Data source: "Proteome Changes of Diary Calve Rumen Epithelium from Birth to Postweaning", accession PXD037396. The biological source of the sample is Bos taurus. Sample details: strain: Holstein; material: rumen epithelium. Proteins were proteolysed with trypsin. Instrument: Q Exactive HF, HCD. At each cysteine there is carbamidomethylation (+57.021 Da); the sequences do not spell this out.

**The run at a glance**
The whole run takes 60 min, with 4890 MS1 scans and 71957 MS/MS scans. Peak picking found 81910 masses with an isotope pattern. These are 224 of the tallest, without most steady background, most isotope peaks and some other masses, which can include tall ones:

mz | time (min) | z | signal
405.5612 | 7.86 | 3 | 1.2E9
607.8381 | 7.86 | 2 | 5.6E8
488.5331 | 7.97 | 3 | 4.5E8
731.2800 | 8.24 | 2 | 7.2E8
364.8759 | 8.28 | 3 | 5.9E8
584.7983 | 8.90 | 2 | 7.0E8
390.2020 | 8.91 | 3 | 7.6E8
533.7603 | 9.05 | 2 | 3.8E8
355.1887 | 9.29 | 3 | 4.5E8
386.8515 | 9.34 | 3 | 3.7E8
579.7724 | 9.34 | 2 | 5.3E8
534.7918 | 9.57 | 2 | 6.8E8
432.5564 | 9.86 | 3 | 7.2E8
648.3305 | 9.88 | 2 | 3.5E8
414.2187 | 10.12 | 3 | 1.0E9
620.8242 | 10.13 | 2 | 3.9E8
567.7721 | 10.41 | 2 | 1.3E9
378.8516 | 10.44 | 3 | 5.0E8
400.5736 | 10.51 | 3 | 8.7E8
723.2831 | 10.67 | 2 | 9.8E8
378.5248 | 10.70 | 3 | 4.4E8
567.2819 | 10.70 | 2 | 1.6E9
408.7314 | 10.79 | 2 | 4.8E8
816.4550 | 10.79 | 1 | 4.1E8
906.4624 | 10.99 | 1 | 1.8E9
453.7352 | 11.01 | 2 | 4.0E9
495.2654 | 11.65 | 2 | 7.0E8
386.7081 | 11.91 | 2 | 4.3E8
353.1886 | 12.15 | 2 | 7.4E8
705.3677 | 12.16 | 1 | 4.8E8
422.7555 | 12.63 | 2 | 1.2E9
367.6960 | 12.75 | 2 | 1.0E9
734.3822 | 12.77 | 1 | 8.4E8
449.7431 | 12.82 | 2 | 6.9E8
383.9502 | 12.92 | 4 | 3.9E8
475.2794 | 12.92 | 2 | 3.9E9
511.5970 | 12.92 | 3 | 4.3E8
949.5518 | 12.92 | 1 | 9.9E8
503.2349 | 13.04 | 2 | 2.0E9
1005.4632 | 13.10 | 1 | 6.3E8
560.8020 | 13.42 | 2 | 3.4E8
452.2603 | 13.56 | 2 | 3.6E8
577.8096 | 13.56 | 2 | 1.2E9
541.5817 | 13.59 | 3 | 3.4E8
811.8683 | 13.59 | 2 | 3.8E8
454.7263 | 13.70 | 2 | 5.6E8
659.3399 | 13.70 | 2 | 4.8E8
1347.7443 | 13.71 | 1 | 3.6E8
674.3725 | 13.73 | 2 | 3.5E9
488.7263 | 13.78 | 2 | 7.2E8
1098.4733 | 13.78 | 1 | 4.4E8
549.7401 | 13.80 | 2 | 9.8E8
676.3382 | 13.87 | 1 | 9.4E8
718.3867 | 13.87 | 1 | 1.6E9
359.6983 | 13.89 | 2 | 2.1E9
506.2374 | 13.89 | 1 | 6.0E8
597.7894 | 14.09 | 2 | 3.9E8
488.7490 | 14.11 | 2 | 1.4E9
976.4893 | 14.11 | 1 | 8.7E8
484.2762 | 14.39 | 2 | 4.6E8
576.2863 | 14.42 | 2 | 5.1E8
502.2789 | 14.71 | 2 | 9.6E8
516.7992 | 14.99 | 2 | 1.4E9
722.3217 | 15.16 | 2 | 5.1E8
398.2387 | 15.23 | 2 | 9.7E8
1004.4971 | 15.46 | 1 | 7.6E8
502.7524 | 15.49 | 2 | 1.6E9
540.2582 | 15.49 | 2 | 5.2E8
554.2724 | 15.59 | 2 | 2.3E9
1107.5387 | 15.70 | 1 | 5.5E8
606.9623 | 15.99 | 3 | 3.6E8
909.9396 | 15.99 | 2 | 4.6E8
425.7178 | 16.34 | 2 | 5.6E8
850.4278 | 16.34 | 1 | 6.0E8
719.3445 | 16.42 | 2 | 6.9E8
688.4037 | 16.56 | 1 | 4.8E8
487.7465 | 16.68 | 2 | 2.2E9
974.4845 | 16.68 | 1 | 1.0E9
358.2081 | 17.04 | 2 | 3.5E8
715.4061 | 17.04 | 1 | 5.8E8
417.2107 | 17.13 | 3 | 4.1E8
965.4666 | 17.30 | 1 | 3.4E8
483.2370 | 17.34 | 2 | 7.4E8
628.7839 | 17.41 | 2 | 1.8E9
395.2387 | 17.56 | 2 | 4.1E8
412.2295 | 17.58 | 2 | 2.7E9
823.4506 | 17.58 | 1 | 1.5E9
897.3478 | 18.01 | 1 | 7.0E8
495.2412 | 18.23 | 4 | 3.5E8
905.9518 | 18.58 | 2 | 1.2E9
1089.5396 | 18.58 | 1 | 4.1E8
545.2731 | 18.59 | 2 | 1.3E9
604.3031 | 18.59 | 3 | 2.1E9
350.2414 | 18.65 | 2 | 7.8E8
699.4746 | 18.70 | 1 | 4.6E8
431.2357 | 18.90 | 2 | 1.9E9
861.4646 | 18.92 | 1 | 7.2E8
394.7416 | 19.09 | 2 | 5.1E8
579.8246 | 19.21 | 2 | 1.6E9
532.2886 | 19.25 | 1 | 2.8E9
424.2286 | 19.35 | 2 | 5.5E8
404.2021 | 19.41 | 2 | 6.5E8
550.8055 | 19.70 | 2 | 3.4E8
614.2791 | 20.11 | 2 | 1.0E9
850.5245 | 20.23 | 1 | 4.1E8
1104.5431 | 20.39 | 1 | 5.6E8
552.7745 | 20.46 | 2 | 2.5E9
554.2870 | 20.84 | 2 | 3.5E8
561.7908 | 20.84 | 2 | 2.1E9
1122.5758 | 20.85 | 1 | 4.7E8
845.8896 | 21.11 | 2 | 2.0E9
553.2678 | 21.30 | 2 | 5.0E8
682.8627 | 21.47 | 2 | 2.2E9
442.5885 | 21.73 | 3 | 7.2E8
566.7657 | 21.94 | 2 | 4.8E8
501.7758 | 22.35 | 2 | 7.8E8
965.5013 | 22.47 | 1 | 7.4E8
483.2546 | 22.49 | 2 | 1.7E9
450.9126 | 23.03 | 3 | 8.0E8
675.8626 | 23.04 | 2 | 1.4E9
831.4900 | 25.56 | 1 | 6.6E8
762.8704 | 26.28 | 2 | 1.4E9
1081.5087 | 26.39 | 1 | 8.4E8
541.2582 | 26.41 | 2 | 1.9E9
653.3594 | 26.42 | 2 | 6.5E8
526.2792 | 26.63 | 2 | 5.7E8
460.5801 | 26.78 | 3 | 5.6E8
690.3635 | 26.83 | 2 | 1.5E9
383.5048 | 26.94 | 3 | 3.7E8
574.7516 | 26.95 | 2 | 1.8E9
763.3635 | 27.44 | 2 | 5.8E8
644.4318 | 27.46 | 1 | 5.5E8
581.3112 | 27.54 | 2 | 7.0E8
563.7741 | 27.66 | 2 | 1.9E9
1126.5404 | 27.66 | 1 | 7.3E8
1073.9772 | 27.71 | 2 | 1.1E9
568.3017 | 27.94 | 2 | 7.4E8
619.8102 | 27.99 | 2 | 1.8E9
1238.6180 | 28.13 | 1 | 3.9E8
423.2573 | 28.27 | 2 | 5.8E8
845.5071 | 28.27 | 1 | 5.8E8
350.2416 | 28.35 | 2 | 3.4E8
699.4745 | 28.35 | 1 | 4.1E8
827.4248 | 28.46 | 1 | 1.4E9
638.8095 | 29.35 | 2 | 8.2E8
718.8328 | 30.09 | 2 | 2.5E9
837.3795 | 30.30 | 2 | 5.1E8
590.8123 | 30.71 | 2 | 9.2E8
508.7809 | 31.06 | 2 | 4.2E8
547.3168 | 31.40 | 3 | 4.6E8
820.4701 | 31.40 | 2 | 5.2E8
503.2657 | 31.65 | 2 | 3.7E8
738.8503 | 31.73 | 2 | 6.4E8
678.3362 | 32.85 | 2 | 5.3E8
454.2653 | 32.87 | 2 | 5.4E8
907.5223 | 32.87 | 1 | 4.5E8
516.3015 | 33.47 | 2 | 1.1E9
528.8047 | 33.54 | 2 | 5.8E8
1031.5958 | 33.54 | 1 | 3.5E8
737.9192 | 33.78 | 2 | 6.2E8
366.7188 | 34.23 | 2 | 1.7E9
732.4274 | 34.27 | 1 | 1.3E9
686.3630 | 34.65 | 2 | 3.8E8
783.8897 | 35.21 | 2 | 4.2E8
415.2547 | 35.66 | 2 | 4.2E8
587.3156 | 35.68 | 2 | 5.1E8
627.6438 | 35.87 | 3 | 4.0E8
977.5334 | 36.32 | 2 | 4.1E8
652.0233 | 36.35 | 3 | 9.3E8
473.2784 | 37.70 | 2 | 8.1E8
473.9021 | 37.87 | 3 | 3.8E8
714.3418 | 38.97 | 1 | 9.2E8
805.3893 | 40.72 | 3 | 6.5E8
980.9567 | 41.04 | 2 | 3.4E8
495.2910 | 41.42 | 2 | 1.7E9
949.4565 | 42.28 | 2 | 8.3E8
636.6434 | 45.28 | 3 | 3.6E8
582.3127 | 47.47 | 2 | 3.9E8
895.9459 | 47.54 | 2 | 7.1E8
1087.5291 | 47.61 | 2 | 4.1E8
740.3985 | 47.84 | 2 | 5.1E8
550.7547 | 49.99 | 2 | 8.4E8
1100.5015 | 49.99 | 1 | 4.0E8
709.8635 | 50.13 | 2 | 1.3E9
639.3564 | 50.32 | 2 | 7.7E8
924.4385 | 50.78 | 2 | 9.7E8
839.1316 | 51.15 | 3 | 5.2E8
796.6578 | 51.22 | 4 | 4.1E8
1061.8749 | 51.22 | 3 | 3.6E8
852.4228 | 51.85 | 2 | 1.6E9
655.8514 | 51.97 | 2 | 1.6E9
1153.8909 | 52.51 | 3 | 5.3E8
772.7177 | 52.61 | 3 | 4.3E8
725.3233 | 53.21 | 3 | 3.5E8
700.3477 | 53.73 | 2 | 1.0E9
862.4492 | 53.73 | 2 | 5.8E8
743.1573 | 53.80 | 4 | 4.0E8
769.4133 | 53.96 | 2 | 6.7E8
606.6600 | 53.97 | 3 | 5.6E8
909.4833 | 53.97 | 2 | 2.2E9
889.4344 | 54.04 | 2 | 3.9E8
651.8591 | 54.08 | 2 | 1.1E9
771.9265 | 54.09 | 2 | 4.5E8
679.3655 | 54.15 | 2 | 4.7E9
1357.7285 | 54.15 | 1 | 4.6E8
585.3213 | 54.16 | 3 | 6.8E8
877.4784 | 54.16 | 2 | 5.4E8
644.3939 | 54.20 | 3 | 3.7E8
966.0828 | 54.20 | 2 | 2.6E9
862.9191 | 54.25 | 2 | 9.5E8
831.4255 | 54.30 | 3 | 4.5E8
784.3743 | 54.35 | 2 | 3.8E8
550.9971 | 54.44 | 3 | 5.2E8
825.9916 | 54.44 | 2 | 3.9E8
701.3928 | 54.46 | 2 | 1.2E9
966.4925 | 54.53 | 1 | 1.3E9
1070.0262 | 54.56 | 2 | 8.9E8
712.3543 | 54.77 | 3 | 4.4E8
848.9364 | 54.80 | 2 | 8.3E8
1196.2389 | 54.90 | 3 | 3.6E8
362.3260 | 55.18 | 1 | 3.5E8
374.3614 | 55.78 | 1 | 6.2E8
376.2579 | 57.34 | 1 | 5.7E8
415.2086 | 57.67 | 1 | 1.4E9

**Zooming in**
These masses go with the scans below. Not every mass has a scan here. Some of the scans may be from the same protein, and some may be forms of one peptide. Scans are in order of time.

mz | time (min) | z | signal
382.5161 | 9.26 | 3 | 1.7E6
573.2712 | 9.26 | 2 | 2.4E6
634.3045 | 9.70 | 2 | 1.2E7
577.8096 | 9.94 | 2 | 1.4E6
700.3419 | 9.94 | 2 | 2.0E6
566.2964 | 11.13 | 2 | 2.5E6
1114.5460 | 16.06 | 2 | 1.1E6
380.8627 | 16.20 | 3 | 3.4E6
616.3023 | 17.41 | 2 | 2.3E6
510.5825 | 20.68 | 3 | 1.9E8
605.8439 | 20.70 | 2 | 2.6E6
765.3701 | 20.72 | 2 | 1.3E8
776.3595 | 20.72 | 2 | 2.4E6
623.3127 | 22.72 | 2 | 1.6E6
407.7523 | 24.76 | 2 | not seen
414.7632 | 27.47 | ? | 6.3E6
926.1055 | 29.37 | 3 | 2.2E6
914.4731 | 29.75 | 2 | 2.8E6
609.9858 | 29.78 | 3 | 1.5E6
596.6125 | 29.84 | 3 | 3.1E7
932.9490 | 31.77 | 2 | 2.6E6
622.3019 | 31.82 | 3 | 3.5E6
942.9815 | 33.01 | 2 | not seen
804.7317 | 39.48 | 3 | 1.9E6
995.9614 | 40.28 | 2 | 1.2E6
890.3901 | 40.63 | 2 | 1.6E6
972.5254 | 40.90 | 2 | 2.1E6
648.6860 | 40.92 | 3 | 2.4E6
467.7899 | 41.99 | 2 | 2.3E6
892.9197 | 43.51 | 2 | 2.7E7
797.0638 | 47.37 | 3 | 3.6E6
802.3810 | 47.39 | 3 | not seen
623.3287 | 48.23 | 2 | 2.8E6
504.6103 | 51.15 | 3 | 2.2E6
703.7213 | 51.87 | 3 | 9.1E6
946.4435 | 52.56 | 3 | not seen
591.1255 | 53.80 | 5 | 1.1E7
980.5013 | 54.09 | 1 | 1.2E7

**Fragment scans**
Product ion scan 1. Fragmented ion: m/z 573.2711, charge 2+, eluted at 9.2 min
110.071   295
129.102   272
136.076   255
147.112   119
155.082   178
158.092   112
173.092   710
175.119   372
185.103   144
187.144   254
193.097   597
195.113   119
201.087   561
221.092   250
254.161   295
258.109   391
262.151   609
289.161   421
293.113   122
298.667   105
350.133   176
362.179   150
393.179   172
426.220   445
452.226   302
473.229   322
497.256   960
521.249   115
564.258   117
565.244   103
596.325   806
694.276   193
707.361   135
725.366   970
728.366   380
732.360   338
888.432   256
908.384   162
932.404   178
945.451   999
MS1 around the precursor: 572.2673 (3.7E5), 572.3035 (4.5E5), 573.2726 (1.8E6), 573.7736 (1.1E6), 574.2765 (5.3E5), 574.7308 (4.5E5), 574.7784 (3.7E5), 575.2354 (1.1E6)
Interpretation: AEGYEVAHGGR - 99%
Fragment matches:
945.451,y9
725.366,y7
497.256,y5
596.325,y6
173.092,a2
193.097,int. GY-CO
201.087,b2
426.220,y4
289.161,y3
258.109,b3
175.119,y1
473.229,y9++
110.071,imm(H)
888.432,y8
136.076,imm(Y)
221.092,int. GY
350.133,int. EGY
707.361,y7-H2O
293.113,int. YE
158.092,y1-NH3
298.667,y6++

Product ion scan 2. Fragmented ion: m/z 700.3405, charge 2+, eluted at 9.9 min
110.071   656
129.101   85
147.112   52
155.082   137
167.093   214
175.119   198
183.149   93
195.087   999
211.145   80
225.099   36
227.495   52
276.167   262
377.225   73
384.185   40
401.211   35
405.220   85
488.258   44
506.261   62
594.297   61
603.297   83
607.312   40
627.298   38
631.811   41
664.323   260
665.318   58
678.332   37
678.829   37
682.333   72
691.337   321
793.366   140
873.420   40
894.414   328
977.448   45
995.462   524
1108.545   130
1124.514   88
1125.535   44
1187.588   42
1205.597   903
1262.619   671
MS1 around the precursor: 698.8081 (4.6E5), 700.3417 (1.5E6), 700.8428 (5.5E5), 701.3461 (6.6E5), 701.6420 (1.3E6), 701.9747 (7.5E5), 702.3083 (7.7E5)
Interpretation: HGPLTTEGTTETR - 99%
Fragment matches:
195.087,b2
1205.597,y11
1262.619,y12
110.071,imm(H)
995.462,b10
894.414,y8
691.337,p-H2O++
276.167,y2
664.323,y6
167.093,a2
175.119,y1
793.366,y7
155.082,int. GP
1108.545,y10
183.149,int. PL-CO
1124.514,b11
405.220,b4
603.297,y11++
211.145,int. PL
506.261,y4
594.297,y11-H2O++
977.448,y9-H2O
488.258,b5-H2O
1187.588,y11-H2O
631.811,y12++
607.312,b6

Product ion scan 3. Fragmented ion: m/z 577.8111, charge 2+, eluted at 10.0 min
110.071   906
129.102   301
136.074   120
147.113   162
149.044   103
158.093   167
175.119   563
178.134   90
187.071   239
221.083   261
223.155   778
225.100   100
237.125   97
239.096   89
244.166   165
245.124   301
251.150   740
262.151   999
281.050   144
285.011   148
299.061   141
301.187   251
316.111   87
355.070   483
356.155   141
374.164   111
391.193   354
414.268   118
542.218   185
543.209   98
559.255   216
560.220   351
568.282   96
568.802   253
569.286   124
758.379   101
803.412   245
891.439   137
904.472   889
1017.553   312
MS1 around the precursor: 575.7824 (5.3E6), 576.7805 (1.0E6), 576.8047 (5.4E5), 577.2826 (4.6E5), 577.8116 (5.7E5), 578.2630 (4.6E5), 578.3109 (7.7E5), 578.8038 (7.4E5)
Interpretation: HLTSSSQLGPK - 99%
Fragment matches:
110.071,imm(H)
904.472,y9
223.155,a2
251.150,b2
1017.553,y10
129.102,y1-H2O
568.802,p-H2O++
301.187,y3
244.166,y2
147.113,y1
414.268,y4

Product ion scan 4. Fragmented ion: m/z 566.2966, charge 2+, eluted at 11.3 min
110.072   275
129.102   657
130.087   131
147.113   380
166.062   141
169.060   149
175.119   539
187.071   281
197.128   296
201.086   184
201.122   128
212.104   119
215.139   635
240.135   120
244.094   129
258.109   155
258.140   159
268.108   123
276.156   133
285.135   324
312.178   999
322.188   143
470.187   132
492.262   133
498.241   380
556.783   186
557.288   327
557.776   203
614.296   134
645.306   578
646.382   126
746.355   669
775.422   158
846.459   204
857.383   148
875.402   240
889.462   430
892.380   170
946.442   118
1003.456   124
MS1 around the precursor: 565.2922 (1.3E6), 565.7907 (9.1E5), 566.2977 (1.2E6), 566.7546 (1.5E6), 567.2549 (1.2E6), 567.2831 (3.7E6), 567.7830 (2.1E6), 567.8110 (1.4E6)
Interpretation: ELNEEKLEK - 99%
Fragment matches:
129.102,y1-H2O
215.139,a2
889.462,y7
147.113,y1
775.422,y6
276.156,y2
130.087,y1-NH3
646.382,y5

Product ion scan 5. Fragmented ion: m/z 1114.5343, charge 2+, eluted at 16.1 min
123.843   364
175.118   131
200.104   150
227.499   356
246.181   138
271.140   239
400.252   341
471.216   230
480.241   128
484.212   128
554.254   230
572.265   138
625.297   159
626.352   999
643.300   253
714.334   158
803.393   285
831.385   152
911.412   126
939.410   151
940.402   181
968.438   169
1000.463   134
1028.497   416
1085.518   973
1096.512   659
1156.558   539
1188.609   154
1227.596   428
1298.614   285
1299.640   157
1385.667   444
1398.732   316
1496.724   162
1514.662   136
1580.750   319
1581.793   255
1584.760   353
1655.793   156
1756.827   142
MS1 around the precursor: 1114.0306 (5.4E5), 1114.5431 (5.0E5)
Interpretation: AAQAETAAQSAAAGPQGQEQDVK via the M+1 peak - 99%
Fragment matches:
1085.518,y10
1156.558,y11
1385.667,y14
1227.596,y12
1028.497,y9
1584.760,y16
803.393,y7
1298.614,y13
643.300,b7
271.140,b3
554.254,b6-H2O
471.216,b5
625.297,b7-H2O
714.334,b8
1655.793,y17
200.104,int. AQ
1756.827,y18
572.265,b6
246.181,y2
1000.463,b11
911.412,b10-H2O

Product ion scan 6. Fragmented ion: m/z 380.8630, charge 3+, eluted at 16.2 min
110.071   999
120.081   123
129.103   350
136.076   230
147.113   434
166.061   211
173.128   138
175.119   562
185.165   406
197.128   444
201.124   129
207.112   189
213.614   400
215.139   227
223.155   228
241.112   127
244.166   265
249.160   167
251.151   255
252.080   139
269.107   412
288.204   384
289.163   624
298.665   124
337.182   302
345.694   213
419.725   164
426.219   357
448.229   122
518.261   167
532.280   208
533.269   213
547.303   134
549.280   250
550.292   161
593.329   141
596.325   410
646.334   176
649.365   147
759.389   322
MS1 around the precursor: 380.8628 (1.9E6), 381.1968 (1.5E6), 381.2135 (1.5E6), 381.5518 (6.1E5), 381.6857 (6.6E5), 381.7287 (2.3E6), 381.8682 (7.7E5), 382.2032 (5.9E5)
Interpretation: MHLYGLHGGR - 99%
Fragment matches:
110.071,imm(H)
289.163,y3
175.119,y1
269.107,b2
596.325,y6
213.614,y4++
426.219,y4
759.389,y7
337.182,y9+++
251.151,int. HL
136.076,imm(Y)
223.155,int. HL-CO
241.112,a2
298.665,y6++

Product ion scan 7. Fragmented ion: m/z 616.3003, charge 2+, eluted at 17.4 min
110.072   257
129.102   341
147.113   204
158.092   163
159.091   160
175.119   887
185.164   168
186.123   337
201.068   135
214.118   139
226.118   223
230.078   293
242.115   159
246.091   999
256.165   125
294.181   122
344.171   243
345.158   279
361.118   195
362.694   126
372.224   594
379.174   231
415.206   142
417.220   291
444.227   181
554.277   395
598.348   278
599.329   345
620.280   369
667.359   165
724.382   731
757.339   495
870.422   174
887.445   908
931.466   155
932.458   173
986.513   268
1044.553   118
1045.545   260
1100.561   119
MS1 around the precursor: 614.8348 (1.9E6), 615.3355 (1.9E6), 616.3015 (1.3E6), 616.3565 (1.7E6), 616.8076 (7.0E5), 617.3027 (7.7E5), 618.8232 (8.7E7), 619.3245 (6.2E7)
Interpretation: MNVYGLHGGQR - 99%
Fragment matches:
246.091,b2
887.445,y8
175.119,y1
724.382,y7
554.277,y5
186.123,int. NV-CO
417.220,y4
345.158,b3
986.513,y9
110.072,imm(H)
444.227,y8++
870.422,y8-NH3
667.359,y6
158.092,y1-NH3
214.118,int. NV
362.694,y7++
1100.561,y10

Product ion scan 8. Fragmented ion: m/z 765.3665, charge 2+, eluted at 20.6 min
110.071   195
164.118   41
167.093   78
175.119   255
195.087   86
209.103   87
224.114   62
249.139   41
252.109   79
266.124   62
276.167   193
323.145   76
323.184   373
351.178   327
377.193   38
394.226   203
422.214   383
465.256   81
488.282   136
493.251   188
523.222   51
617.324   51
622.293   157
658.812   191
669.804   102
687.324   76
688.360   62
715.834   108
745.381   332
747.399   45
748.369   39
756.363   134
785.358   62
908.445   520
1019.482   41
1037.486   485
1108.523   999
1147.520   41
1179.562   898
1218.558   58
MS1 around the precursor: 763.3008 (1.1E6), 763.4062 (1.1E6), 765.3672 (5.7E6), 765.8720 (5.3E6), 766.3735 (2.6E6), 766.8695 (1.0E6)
Interpretation: VGGHAAEYGAEALER - 99%
Fragment matches:
1108.523,y10
1179.562,y11
908.445,y8
1037.486,y9
422.214,b5
323.184,a4
745.381,y7
351.178,b4
175.119,y1
110.071,imm(H)
658.812,y12++
493.251,b6
622.293,b7
488.282,y4
756.363,p-H2O++
715.834,y14++
209.103,int. HA
195.087,int. GH
465.256,a6
252.109,int. GGH
167.093,int. GH-CO
323.145,int. GGHA
687.324,y13++
785.358,b8
688.360,y6
266.124,int. GHA
617.324,y5
1019.482,y9-H2O

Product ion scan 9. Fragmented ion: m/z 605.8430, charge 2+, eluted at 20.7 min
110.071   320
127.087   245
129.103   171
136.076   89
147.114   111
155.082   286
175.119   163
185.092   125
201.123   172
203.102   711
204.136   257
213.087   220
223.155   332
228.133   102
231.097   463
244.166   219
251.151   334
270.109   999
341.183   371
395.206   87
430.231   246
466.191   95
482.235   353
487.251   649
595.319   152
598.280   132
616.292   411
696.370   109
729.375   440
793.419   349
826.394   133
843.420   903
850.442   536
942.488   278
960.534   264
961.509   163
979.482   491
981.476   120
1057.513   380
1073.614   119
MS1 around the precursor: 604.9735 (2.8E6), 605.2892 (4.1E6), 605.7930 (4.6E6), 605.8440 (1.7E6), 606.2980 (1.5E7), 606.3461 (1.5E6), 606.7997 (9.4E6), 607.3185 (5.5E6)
Interpretation: HLTISSQLSPK - 90%
Fragment matches:
729.375,y7-NH3
251.151,b2
223.155,a2
110.071,imm(H)
960.534,y9
244.166,y2
129.103,y1-H2O
1073.614,y10
147.114,y1
Likely also present: TEEGPTLSYGR (2+, m/z 605.29): y1 175.119, b2 231.097, y3 395.206, y4 482.235, y5 595.319, y6 696.370, y7 793.419, y8 850.442, y9 979.482

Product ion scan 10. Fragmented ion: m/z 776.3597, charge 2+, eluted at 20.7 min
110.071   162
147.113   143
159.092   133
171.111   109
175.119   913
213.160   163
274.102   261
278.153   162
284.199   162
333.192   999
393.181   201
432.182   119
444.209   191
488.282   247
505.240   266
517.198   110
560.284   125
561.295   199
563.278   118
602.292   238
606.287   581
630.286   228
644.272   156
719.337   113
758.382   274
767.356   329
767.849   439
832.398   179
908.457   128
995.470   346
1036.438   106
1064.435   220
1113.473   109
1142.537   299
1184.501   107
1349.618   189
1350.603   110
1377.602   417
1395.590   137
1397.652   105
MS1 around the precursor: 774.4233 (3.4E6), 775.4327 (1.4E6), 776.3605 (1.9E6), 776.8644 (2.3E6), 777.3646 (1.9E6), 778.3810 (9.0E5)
Interpretation: unassigned

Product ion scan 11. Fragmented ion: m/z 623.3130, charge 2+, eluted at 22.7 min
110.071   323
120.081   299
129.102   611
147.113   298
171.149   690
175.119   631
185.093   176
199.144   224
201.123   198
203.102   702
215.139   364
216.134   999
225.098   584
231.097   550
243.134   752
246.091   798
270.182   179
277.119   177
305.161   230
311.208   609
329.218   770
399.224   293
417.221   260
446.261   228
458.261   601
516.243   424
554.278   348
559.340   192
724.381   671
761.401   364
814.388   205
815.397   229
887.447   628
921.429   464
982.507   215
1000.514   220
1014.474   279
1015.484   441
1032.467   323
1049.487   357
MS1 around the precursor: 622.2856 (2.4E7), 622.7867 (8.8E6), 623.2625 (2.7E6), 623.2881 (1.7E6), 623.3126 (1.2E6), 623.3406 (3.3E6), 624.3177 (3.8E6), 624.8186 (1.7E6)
Interpretation: MNLYGLHGGQR - 99%
Fragment matches:
246.091,b2
724.381,y7
175.119,y1
887.447,y8
554.278,y5
110.071,imm(H)
417.221,y4

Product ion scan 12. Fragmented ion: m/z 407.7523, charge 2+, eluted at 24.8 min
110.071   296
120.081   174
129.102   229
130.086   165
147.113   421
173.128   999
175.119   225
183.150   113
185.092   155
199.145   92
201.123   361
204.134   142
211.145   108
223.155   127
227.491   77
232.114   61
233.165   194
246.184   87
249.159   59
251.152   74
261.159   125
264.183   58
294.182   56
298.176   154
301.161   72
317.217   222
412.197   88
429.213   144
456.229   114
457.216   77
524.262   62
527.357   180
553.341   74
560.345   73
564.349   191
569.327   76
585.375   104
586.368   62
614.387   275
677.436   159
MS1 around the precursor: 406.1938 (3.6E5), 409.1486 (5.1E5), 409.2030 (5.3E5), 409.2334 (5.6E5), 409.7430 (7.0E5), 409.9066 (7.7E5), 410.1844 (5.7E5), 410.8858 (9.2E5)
Interpretation: SLSPIIGK - 80%
Fragment matches:
173.128,a2
147.113,y1
201.123,b2
614.387,y6
129.102,y1-H2O
317.217,y3
527.357,y5
130.086,y1-NH3
185.092,int. SP
298.176,int. LSP
204.134,y2
183.150,int. PI-CO
211.145,int. PI
264.183,y5++

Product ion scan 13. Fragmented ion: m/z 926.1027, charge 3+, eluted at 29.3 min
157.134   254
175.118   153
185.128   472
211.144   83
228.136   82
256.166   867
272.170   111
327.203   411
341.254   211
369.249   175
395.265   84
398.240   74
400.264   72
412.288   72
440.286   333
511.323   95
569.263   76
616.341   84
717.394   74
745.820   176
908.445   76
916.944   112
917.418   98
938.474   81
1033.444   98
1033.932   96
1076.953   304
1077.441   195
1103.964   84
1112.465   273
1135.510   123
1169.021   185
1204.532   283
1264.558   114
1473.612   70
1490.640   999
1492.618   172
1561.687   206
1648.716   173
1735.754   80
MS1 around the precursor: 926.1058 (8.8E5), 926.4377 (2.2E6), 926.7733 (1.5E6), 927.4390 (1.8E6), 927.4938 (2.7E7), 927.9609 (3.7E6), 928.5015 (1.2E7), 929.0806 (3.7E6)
Interpretation: LAAIALASSENSSAPEECEETSERPK - 99%
Fragment matches:
1490.640,y12
256.166,b3
185.128,b2
327.203,int. AAIA
440.286,b5
1076.953,y19++
1204.532,y22++
1112.465,y20++
157.134,a2
341.254,a4
1561.687,y13
1169.021,y21++
745.820,y12++
369.249,b4
1648.716,y14
1135.510,y9
1264.558,y10
1033.444,y18++
616.341,y5
1103.964,y20-NH3++
1735.754,y15
717.394,y6
400.264,y3
1473.612,y12-NH3

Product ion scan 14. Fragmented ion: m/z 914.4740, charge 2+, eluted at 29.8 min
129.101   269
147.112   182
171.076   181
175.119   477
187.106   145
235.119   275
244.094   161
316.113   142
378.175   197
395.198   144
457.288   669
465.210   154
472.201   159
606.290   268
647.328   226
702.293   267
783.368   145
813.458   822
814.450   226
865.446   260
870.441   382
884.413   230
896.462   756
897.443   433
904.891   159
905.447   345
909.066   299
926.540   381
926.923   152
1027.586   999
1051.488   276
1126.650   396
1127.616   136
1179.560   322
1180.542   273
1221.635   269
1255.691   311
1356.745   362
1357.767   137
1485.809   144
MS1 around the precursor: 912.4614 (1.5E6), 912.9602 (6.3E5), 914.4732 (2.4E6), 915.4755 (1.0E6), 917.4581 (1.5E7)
Interpretation: VGGEETEVTIGGLEPGRK - 99%
Fragment matches:
1027.586,y10
813.458,y8
457.288,y4
1126.650,y11
926.540,y9
1356.745,y13
1255.691,y12
129.101,a2
702.293,b7
884.413,b9-H2O
147.112,y1
244.094,int. GGE
472.201,b5
1485.809,y14
316.113,int. GEE

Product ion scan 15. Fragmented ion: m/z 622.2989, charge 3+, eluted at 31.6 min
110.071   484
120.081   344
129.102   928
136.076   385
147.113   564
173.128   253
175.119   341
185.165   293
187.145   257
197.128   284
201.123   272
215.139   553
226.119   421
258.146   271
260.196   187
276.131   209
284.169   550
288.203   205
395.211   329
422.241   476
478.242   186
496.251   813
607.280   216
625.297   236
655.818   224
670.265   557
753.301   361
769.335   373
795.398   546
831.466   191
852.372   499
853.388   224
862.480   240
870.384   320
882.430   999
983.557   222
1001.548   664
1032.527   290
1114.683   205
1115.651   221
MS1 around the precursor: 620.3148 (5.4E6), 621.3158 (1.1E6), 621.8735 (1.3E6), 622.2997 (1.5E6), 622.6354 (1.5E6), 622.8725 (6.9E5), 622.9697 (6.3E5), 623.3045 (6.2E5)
Interpretation: VPGDEDGVTISGLEPDHK - 95%
Fragment matches:
882.430,y8
129.102,y1-H2O
496.251,y4
147.113,y1
670.265,b7
215.139,int. TI
284.169,y2
795.398,y7
852.372,b9-H2O
110.071,imm(H)
769.335,b8
870.384,b9
197.128,b2
201.123,int. VT
258.146,int. GVT
187.145,int. TI-CO
173.128,int. VT-CO
625.297,y5
607.280,y5-H2O
478.242,y4-H2O

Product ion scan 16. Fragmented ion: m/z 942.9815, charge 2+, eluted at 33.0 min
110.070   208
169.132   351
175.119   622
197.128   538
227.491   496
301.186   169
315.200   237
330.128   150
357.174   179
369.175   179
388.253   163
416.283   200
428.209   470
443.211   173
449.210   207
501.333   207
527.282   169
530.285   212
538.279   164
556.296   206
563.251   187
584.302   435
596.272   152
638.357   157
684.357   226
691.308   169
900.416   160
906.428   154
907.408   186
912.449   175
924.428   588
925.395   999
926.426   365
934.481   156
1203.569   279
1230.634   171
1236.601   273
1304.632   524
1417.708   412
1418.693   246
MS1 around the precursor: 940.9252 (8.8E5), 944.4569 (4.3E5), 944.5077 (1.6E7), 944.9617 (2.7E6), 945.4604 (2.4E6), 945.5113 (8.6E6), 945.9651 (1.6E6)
Interpretation: GDVPVLTTEDNTISQPAK - 90%
Fragment matches:
1304.632,y12
1417.708,y13
1203.569,y11
315.200,y3
530.285,y5
369.175,b4
912.449,b9
934.481,p-NH3++

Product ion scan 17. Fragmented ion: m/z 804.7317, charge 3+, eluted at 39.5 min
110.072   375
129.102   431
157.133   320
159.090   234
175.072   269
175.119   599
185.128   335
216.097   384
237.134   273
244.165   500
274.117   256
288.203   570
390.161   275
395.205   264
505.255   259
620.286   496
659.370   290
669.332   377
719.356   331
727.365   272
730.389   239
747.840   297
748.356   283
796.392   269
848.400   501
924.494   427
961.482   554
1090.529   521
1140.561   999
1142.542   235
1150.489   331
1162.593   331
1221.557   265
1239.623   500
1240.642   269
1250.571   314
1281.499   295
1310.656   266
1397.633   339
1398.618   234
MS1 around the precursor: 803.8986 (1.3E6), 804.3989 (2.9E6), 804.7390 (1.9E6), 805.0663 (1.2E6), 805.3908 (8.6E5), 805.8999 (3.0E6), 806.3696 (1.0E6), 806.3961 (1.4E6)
Interpretation: SFSKEELVSSDLEETAGTGSLPK via the M+1 peak - 45%
Fragment matches:
244.165,y2
129.102,y1-H2O
1162.593,y22++
659.370,y7

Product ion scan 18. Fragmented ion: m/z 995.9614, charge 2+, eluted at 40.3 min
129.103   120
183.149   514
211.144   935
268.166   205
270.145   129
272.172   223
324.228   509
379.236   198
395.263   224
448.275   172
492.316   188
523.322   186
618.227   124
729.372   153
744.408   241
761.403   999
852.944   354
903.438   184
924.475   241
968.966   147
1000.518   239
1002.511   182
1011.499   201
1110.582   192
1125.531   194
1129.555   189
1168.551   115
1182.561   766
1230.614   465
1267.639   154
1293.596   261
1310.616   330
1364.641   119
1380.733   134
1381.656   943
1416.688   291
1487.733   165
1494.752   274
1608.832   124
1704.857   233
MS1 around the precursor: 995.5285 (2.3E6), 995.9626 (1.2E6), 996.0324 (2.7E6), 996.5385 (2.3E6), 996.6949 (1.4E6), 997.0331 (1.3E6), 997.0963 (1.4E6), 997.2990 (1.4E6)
Interpretation: TGQGCAWTEGGAAPVFEPR - 90%
Fragment matches:
1230.614,y12
1416.688,y13
744.408,y6
1000.518,y10
272.172,y2
1129.555,y11
1487.733,y14
Likely also present: VSVPLIAQGNSYPSETTVK (2+, m/z 995.53): y4 448.275, y7 761.403, y9 1011.499, y11 1182.561, y12 1310.616, y13 1381.656, y14 1494.752

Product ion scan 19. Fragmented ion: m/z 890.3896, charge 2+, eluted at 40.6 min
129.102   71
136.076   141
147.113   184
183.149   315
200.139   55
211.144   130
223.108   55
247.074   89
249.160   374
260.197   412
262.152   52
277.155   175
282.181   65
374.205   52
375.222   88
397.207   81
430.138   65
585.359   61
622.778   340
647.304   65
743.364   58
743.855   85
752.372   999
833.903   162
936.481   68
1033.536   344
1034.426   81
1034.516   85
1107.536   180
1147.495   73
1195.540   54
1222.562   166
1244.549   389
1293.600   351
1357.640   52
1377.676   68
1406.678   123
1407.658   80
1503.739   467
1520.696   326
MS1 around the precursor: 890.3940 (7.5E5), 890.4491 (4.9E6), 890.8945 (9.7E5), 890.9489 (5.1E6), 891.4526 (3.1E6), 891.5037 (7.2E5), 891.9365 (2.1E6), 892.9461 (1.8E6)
Interpretation: MDAPDGCPPAVYEVMK - 90%
Fragment matches:
1033.536,y9
147.113,y1
136.076,imm(Y)
247.074,b2
129.102,y1-H2O
936.481,y8

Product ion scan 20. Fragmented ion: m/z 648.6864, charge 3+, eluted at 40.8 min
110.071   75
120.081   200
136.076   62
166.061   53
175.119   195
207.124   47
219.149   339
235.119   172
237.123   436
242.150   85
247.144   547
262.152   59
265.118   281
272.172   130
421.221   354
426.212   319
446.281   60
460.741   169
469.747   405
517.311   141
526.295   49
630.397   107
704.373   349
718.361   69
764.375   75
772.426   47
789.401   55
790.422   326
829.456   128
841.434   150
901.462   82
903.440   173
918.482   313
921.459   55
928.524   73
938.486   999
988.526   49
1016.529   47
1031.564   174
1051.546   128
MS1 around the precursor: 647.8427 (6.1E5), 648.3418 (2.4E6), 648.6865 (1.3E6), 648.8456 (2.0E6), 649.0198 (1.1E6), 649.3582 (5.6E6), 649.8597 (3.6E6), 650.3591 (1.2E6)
Interpretation: RQFASQANIVGPWIQTK - 90%
Fragment matches:
120.081,imm(F)
903.440,b8
829.456,y7
928.524,y8
718.361,b6
789.401,b7
988.526,a9
1016.529,b9
772.426,y6
Likely also present: TYIQCIAAISR (2+, m/z 648.34): y1 175.119, y2 262.152, b2 265.118, y5 517.311, y7 790.422, y8 918.482, y9 1031.564

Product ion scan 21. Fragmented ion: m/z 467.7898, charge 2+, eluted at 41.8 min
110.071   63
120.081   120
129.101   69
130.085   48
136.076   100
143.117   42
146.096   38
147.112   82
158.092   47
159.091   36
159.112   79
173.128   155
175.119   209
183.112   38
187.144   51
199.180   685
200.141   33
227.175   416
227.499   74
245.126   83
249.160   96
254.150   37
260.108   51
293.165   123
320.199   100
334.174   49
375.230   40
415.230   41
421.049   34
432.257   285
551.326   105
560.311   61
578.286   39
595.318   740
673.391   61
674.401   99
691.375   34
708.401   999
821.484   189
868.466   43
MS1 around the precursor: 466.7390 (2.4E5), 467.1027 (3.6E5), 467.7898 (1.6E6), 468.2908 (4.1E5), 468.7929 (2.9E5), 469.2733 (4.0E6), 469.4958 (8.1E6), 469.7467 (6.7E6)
Interpretation: LLLYGLSR - 99%
Fragment matches:
708.401,y6
595.318,y5
199.180,a2
227.175,b2
432.257,y4
175.119,y1
821.484,y7
136.076,imm(Y)
245.126,y2-NH3
334.174,int. LYG
158.092,y1-NH3
415.230,y4-NH3
375.230,y3
578.286,y5-NH3
691.375,y6-NH3

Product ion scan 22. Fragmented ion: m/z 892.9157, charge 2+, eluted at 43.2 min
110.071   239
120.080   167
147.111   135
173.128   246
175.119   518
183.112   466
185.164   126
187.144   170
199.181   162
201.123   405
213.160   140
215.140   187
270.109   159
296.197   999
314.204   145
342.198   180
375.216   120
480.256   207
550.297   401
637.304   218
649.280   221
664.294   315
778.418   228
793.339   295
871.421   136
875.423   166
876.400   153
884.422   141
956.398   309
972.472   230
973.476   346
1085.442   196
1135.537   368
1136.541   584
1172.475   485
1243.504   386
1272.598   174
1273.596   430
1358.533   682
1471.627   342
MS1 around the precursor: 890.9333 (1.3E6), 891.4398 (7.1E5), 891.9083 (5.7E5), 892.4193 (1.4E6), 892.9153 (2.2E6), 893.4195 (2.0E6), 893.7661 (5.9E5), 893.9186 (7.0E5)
Interpretation: VTLLDASEYECEVEK - 99%
Fragment matches:
296.197,b3-H2O
1358.533,y11
1172.475,y9
183.112,b2-H2O
201.123,b2
1243.504,y10
1471.627,y12
664.294,y5
956.398,y7
793.339,y6
173.128,a2
1085.442,y8
215.140,int. TL
342.198,int. LLD
187.144,int. TL-CO
314.204,b3
147.111,y1
375.216,y3

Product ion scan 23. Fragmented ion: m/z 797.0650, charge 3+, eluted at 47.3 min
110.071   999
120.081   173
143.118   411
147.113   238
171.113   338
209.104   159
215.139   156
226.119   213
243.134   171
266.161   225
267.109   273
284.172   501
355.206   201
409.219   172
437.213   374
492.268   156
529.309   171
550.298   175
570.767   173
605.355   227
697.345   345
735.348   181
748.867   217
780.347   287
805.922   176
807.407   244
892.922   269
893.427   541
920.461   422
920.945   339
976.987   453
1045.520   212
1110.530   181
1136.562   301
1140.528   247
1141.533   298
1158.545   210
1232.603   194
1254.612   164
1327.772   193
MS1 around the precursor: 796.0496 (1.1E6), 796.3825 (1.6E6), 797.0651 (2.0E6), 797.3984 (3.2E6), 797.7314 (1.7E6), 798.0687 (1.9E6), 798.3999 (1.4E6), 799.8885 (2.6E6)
Interpretation: AVEHLDDLPGALSELSDLHAHK and a sodium ion in place of a proton (+21.982 Da), position not fixed by the fragments - 90%
Fragment matches:
110.071,imm(H)
893.427,b8
284.172,y2
976.987,y18++
920.461,y17++
143.118,a2
437.213,b4
697.345,y19+++
171.113,b2
1141.533,y10-NH3
780.347,b7
267.109,int. EH
892.922,b17++
1140.528,y10-H2O
807.407,y7
147.113,y1
605.355,y5
266.161,y2-H2O
748.867,y14++
226.119,int. PGA
1045.520,y19++
1158.545,y10
355.206,y3
735.348,b14++
550.298,b5
570.767,y10-H2O++
409.219,a4
1254.612,y11-NH3
209.104,int. HA
492.268,y4

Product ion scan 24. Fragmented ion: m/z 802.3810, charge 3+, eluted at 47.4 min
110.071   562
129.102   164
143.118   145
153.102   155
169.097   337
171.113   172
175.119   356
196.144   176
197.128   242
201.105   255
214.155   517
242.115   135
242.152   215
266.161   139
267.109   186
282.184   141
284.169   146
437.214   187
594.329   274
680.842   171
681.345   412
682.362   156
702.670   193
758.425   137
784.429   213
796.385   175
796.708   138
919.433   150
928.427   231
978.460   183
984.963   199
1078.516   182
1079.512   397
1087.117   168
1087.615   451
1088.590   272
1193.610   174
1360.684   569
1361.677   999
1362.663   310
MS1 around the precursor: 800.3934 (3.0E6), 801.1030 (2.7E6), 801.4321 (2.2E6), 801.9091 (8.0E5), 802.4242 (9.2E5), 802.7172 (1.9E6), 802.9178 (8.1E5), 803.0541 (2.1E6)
Interpretation: AVEHLDDLPGALSELSDLHAHK with a calcium ion in place of two protons (+37.947 Da) (unlocalised) - 40%
Fragment matches:
110.071,imm(H)
928.427,y17++
242.152,int. GAL
984.963,y18++
702.670,y19+++
437.214,b4
796.385,p-H2O+++
171.113,b2
129.102,y1-H2O
153.102,b2-H2O
919.433,y17-H2O++
284.169,y2
143.118,a2
266.161,y2-H2O
796.708,p-NH3+++

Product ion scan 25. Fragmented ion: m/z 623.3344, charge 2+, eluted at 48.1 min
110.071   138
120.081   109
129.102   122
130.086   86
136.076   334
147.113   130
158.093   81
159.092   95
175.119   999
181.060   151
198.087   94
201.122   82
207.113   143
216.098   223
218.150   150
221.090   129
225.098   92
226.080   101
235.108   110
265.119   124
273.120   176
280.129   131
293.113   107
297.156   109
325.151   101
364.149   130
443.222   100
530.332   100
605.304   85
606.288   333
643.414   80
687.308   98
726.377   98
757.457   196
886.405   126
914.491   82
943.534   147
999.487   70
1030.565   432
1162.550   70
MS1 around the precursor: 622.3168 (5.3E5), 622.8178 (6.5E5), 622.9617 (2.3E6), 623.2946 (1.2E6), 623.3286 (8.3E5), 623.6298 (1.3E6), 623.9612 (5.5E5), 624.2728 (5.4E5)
Interpretation: SQSWNLEILR - 99%
Fragment matches:
175.119,y1
1030.565,y8
216.098,b2
757.457,y6
943.534,y7
530.332,y4
159.092,imm(W)
198.087,b2-H2O
158.093,y1-NH3
643.414,y5

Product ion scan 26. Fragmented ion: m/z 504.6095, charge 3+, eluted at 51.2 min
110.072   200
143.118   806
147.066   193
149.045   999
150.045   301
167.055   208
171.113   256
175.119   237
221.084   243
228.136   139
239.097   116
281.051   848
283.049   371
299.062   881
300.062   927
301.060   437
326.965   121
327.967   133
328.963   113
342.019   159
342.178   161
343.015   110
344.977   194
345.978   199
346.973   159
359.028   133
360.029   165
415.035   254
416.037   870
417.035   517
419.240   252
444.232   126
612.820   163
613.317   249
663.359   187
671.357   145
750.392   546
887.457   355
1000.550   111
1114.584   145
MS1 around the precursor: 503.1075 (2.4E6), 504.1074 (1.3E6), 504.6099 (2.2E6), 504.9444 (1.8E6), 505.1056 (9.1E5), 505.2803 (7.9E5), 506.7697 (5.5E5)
Interpretation: GIVQNLHSMLPFR - 99%
Fragment matches:
143.118,a2
750.392,y6
887.457,y7
171.113,b2
419.240,y3
613.317,y10-NH3++
175.119,y1
110.072,imm(H)
663.359,y5
612.820,y10-H2O++
342.178,int. VQN
1114.584,y9
671.357,y11++
444.232,y7++
1000.550,y8

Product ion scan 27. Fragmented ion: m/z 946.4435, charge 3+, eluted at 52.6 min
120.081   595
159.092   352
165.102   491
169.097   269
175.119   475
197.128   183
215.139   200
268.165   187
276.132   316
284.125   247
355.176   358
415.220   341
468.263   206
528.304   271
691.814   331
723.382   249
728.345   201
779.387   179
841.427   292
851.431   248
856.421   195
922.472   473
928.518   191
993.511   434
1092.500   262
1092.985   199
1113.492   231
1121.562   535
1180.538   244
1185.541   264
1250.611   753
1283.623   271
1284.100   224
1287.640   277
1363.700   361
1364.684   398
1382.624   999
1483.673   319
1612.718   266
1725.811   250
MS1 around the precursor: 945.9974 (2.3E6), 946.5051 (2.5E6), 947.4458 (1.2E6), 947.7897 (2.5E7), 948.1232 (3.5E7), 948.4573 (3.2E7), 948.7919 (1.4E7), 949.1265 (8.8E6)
Interpretation: PAWLWGAEMGANEHGVCIANEAINAR - 60%
Fragment matches:
175.119,y1
355.176,b3
159.092,imm(W)
841.427,y8-NH3
1287.640,y12
169.097,b2
1185.541,y22++
1092.500,y21++
468.263,b4

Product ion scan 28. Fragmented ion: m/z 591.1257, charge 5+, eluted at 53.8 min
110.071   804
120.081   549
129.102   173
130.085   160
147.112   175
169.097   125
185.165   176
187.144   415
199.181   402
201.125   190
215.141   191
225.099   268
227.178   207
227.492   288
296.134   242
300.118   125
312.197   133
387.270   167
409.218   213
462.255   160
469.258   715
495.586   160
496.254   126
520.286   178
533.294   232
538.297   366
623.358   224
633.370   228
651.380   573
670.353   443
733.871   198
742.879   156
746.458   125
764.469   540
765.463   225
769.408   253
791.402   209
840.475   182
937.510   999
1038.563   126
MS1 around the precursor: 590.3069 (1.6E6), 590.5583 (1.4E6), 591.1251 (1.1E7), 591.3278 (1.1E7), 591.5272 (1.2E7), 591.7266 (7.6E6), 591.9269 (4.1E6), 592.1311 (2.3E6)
Interpretation: LLSHSLLVTLASHLPS(-h2o)DFTPAVHASLDK - 15%; or LLSHSLLVTLAS(-h2o)HLPSDFTPAVHASLDK - 10%; or LLSHSLLVT(-h2o)LASHLPSDFTPAVHASLDK - 5%
Fragment matches under the best match:
937.510,y9
110.071,imm(H)
469.258,y9++
651.380,b6
120.081,imm(F)
764.469,b7
670.353,y6
187.144,int. TL-CO
199.181,a2
538.297,b5
225.099,int. SH
769.408,y7
296.134,int. ASH
533.294,y5
633.370,b6-H2O
409.218,int. LASH
227.178,b2
733.871,y14++
215.141,int. TL
201.125,int. LS
520.286,b5-H2O
147.112,y1
129.102,y1-H2O
130.085,y1-NH3
462.255,y4
1038.563,y10
746.458,b7-H2O
169.097,int. PA

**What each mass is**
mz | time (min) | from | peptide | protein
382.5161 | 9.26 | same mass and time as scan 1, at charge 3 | AEGYEVAHGGR | PPP5C
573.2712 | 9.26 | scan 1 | AEGYEVAHGGR | PPP5C
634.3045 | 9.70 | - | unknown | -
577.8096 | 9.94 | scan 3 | HLTSSSQLGPK | MAST4
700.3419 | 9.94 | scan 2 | HGPLTTEGTTETR | TNXB
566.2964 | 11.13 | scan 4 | ELNEEKLEK | NOP56
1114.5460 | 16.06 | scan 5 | AAQAETAAQSAAAGPQGQEQDVK via the M+1 peak | CARKL
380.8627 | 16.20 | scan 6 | MHLYGLHGGR | TNXB
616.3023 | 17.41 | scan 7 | MNVYGLHGGQR | TNXB
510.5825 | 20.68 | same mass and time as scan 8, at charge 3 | VGGHAAEYGAEALER | HBA (or a close relative)
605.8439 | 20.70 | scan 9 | HLTISSQLSPK | MAST4
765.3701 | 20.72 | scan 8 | VGGHAAEYGAEALER | HBA (or a close relative)
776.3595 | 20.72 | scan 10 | unknown | -
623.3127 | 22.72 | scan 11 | MNLYGLHGGQR | TNXB
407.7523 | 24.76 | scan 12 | SLSPIIGK (uncertain) | EPB41L1, if the peptide is right
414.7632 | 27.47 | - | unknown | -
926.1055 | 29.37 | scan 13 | LAAIALASSENSSAPEECEETSERPK | NOP56
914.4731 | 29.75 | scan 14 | VGGEETEVTIGGLEPGRK | TNXB
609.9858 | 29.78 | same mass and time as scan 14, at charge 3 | VGGEETEVTIGGLEPGRK | TNXB
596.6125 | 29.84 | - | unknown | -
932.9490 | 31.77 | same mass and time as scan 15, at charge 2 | VPGDEDGVTISGLEPDHK | TNXB
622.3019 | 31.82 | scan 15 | VPGDEDGVTISGLEPDHK | TNXB
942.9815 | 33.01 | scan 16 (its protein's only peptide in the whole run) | GDVPVLTTEDNTISQPAK | MTX3 (rests on one peptide)
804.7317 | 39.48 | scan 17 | SFSKEELVSSDLEETAGTGSLPK via the M+1 peak (only a guess) | NOP56, if the peptide is right
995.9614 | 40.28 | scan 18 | TGQGCAWTEGGAAPVFEPR | CARKL
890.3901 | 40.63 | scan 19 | MDAPDGCPPAVYEVMK | CSK
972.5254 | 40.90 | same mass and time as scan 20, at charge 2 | RQFASQANIVGPWIQTK | ACTN4
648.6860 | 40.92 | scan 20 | RQFASQANIVGPWIQTK | ACTN4
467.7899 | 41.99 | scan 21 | LLLYGLSR | TNXB
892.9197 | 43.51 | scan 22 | VTLLDASEYECEVEK | EPB41L1
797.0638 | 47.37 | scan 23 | AVEHLDDLPGALSELSDLHAHK with a sodium ion in place of a proton (+21.982 Da); the site is not settled | HBA (or a close relative)
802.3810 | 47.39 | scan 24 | AVEHLDDLPGALSELSDLHAHK and a calcium ion in place of two protons (+37.947 Da), position not fixed by the fragments (only a guess) | HBA (or a close relative), if the peptide is right
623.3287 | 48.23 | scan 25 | SQSWNLEILR | CARKL
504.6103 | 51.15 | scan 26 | GIVQNLHSMLPFR | CARKL
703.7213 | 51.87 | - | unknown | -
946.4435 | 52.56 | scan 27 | PAWLWGAEMGANEHGVCIANEAINAR (uncertain) | SCRN1, if the peptide is right
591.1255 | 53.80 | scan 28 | LLSHSLLVTLASHLPS(-h2o)DFTPAVHASLDK (only a guess) | HBA (or a close relative), if the peptide is right
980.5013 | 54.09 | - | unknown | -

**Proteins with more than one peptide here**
- Scans 2, 6, 7, 11, 14, 15 and 21: 7 peptides of Tenascin XB (TNXB, A0AAA9RSG2). These scans cover residues 1671-1688, 1816-1826, 1918-1928, 2125-2137, 2217-2224, 3005-3022 and 3359-3368 of its 4372 residues.
- Scans 3 and 9: 2 peptides of non-specific serine/threonine protein kinase (MAST4, A0ABI0P5U9). These scans cover residues 2017-2027 and 2061-2071 of its 3051 residues.
- Scans 4 and 13: 2 peptides of Nucleolar protein 56 (NOP56, Q3SZ63). These scans cover residues 222-230 and 454-479 of its 596 residues. Scan 17 may belong here too.
- Scans 5, 18, 25 and 26: 4 peptides of Sedoheptulokinase (CARKL, Q1JPE3). These scans cover residues 41-63, 101-119, 209-218 and 405-417 of its 478 residues.
- Scans 8 and 23: 2 peptides of Hemoglobin subunit alpha (HBA, P01966). These scans cover residues 18-32 and 70-91 of its 142 residues. Scans 24 and 28 may belong here too.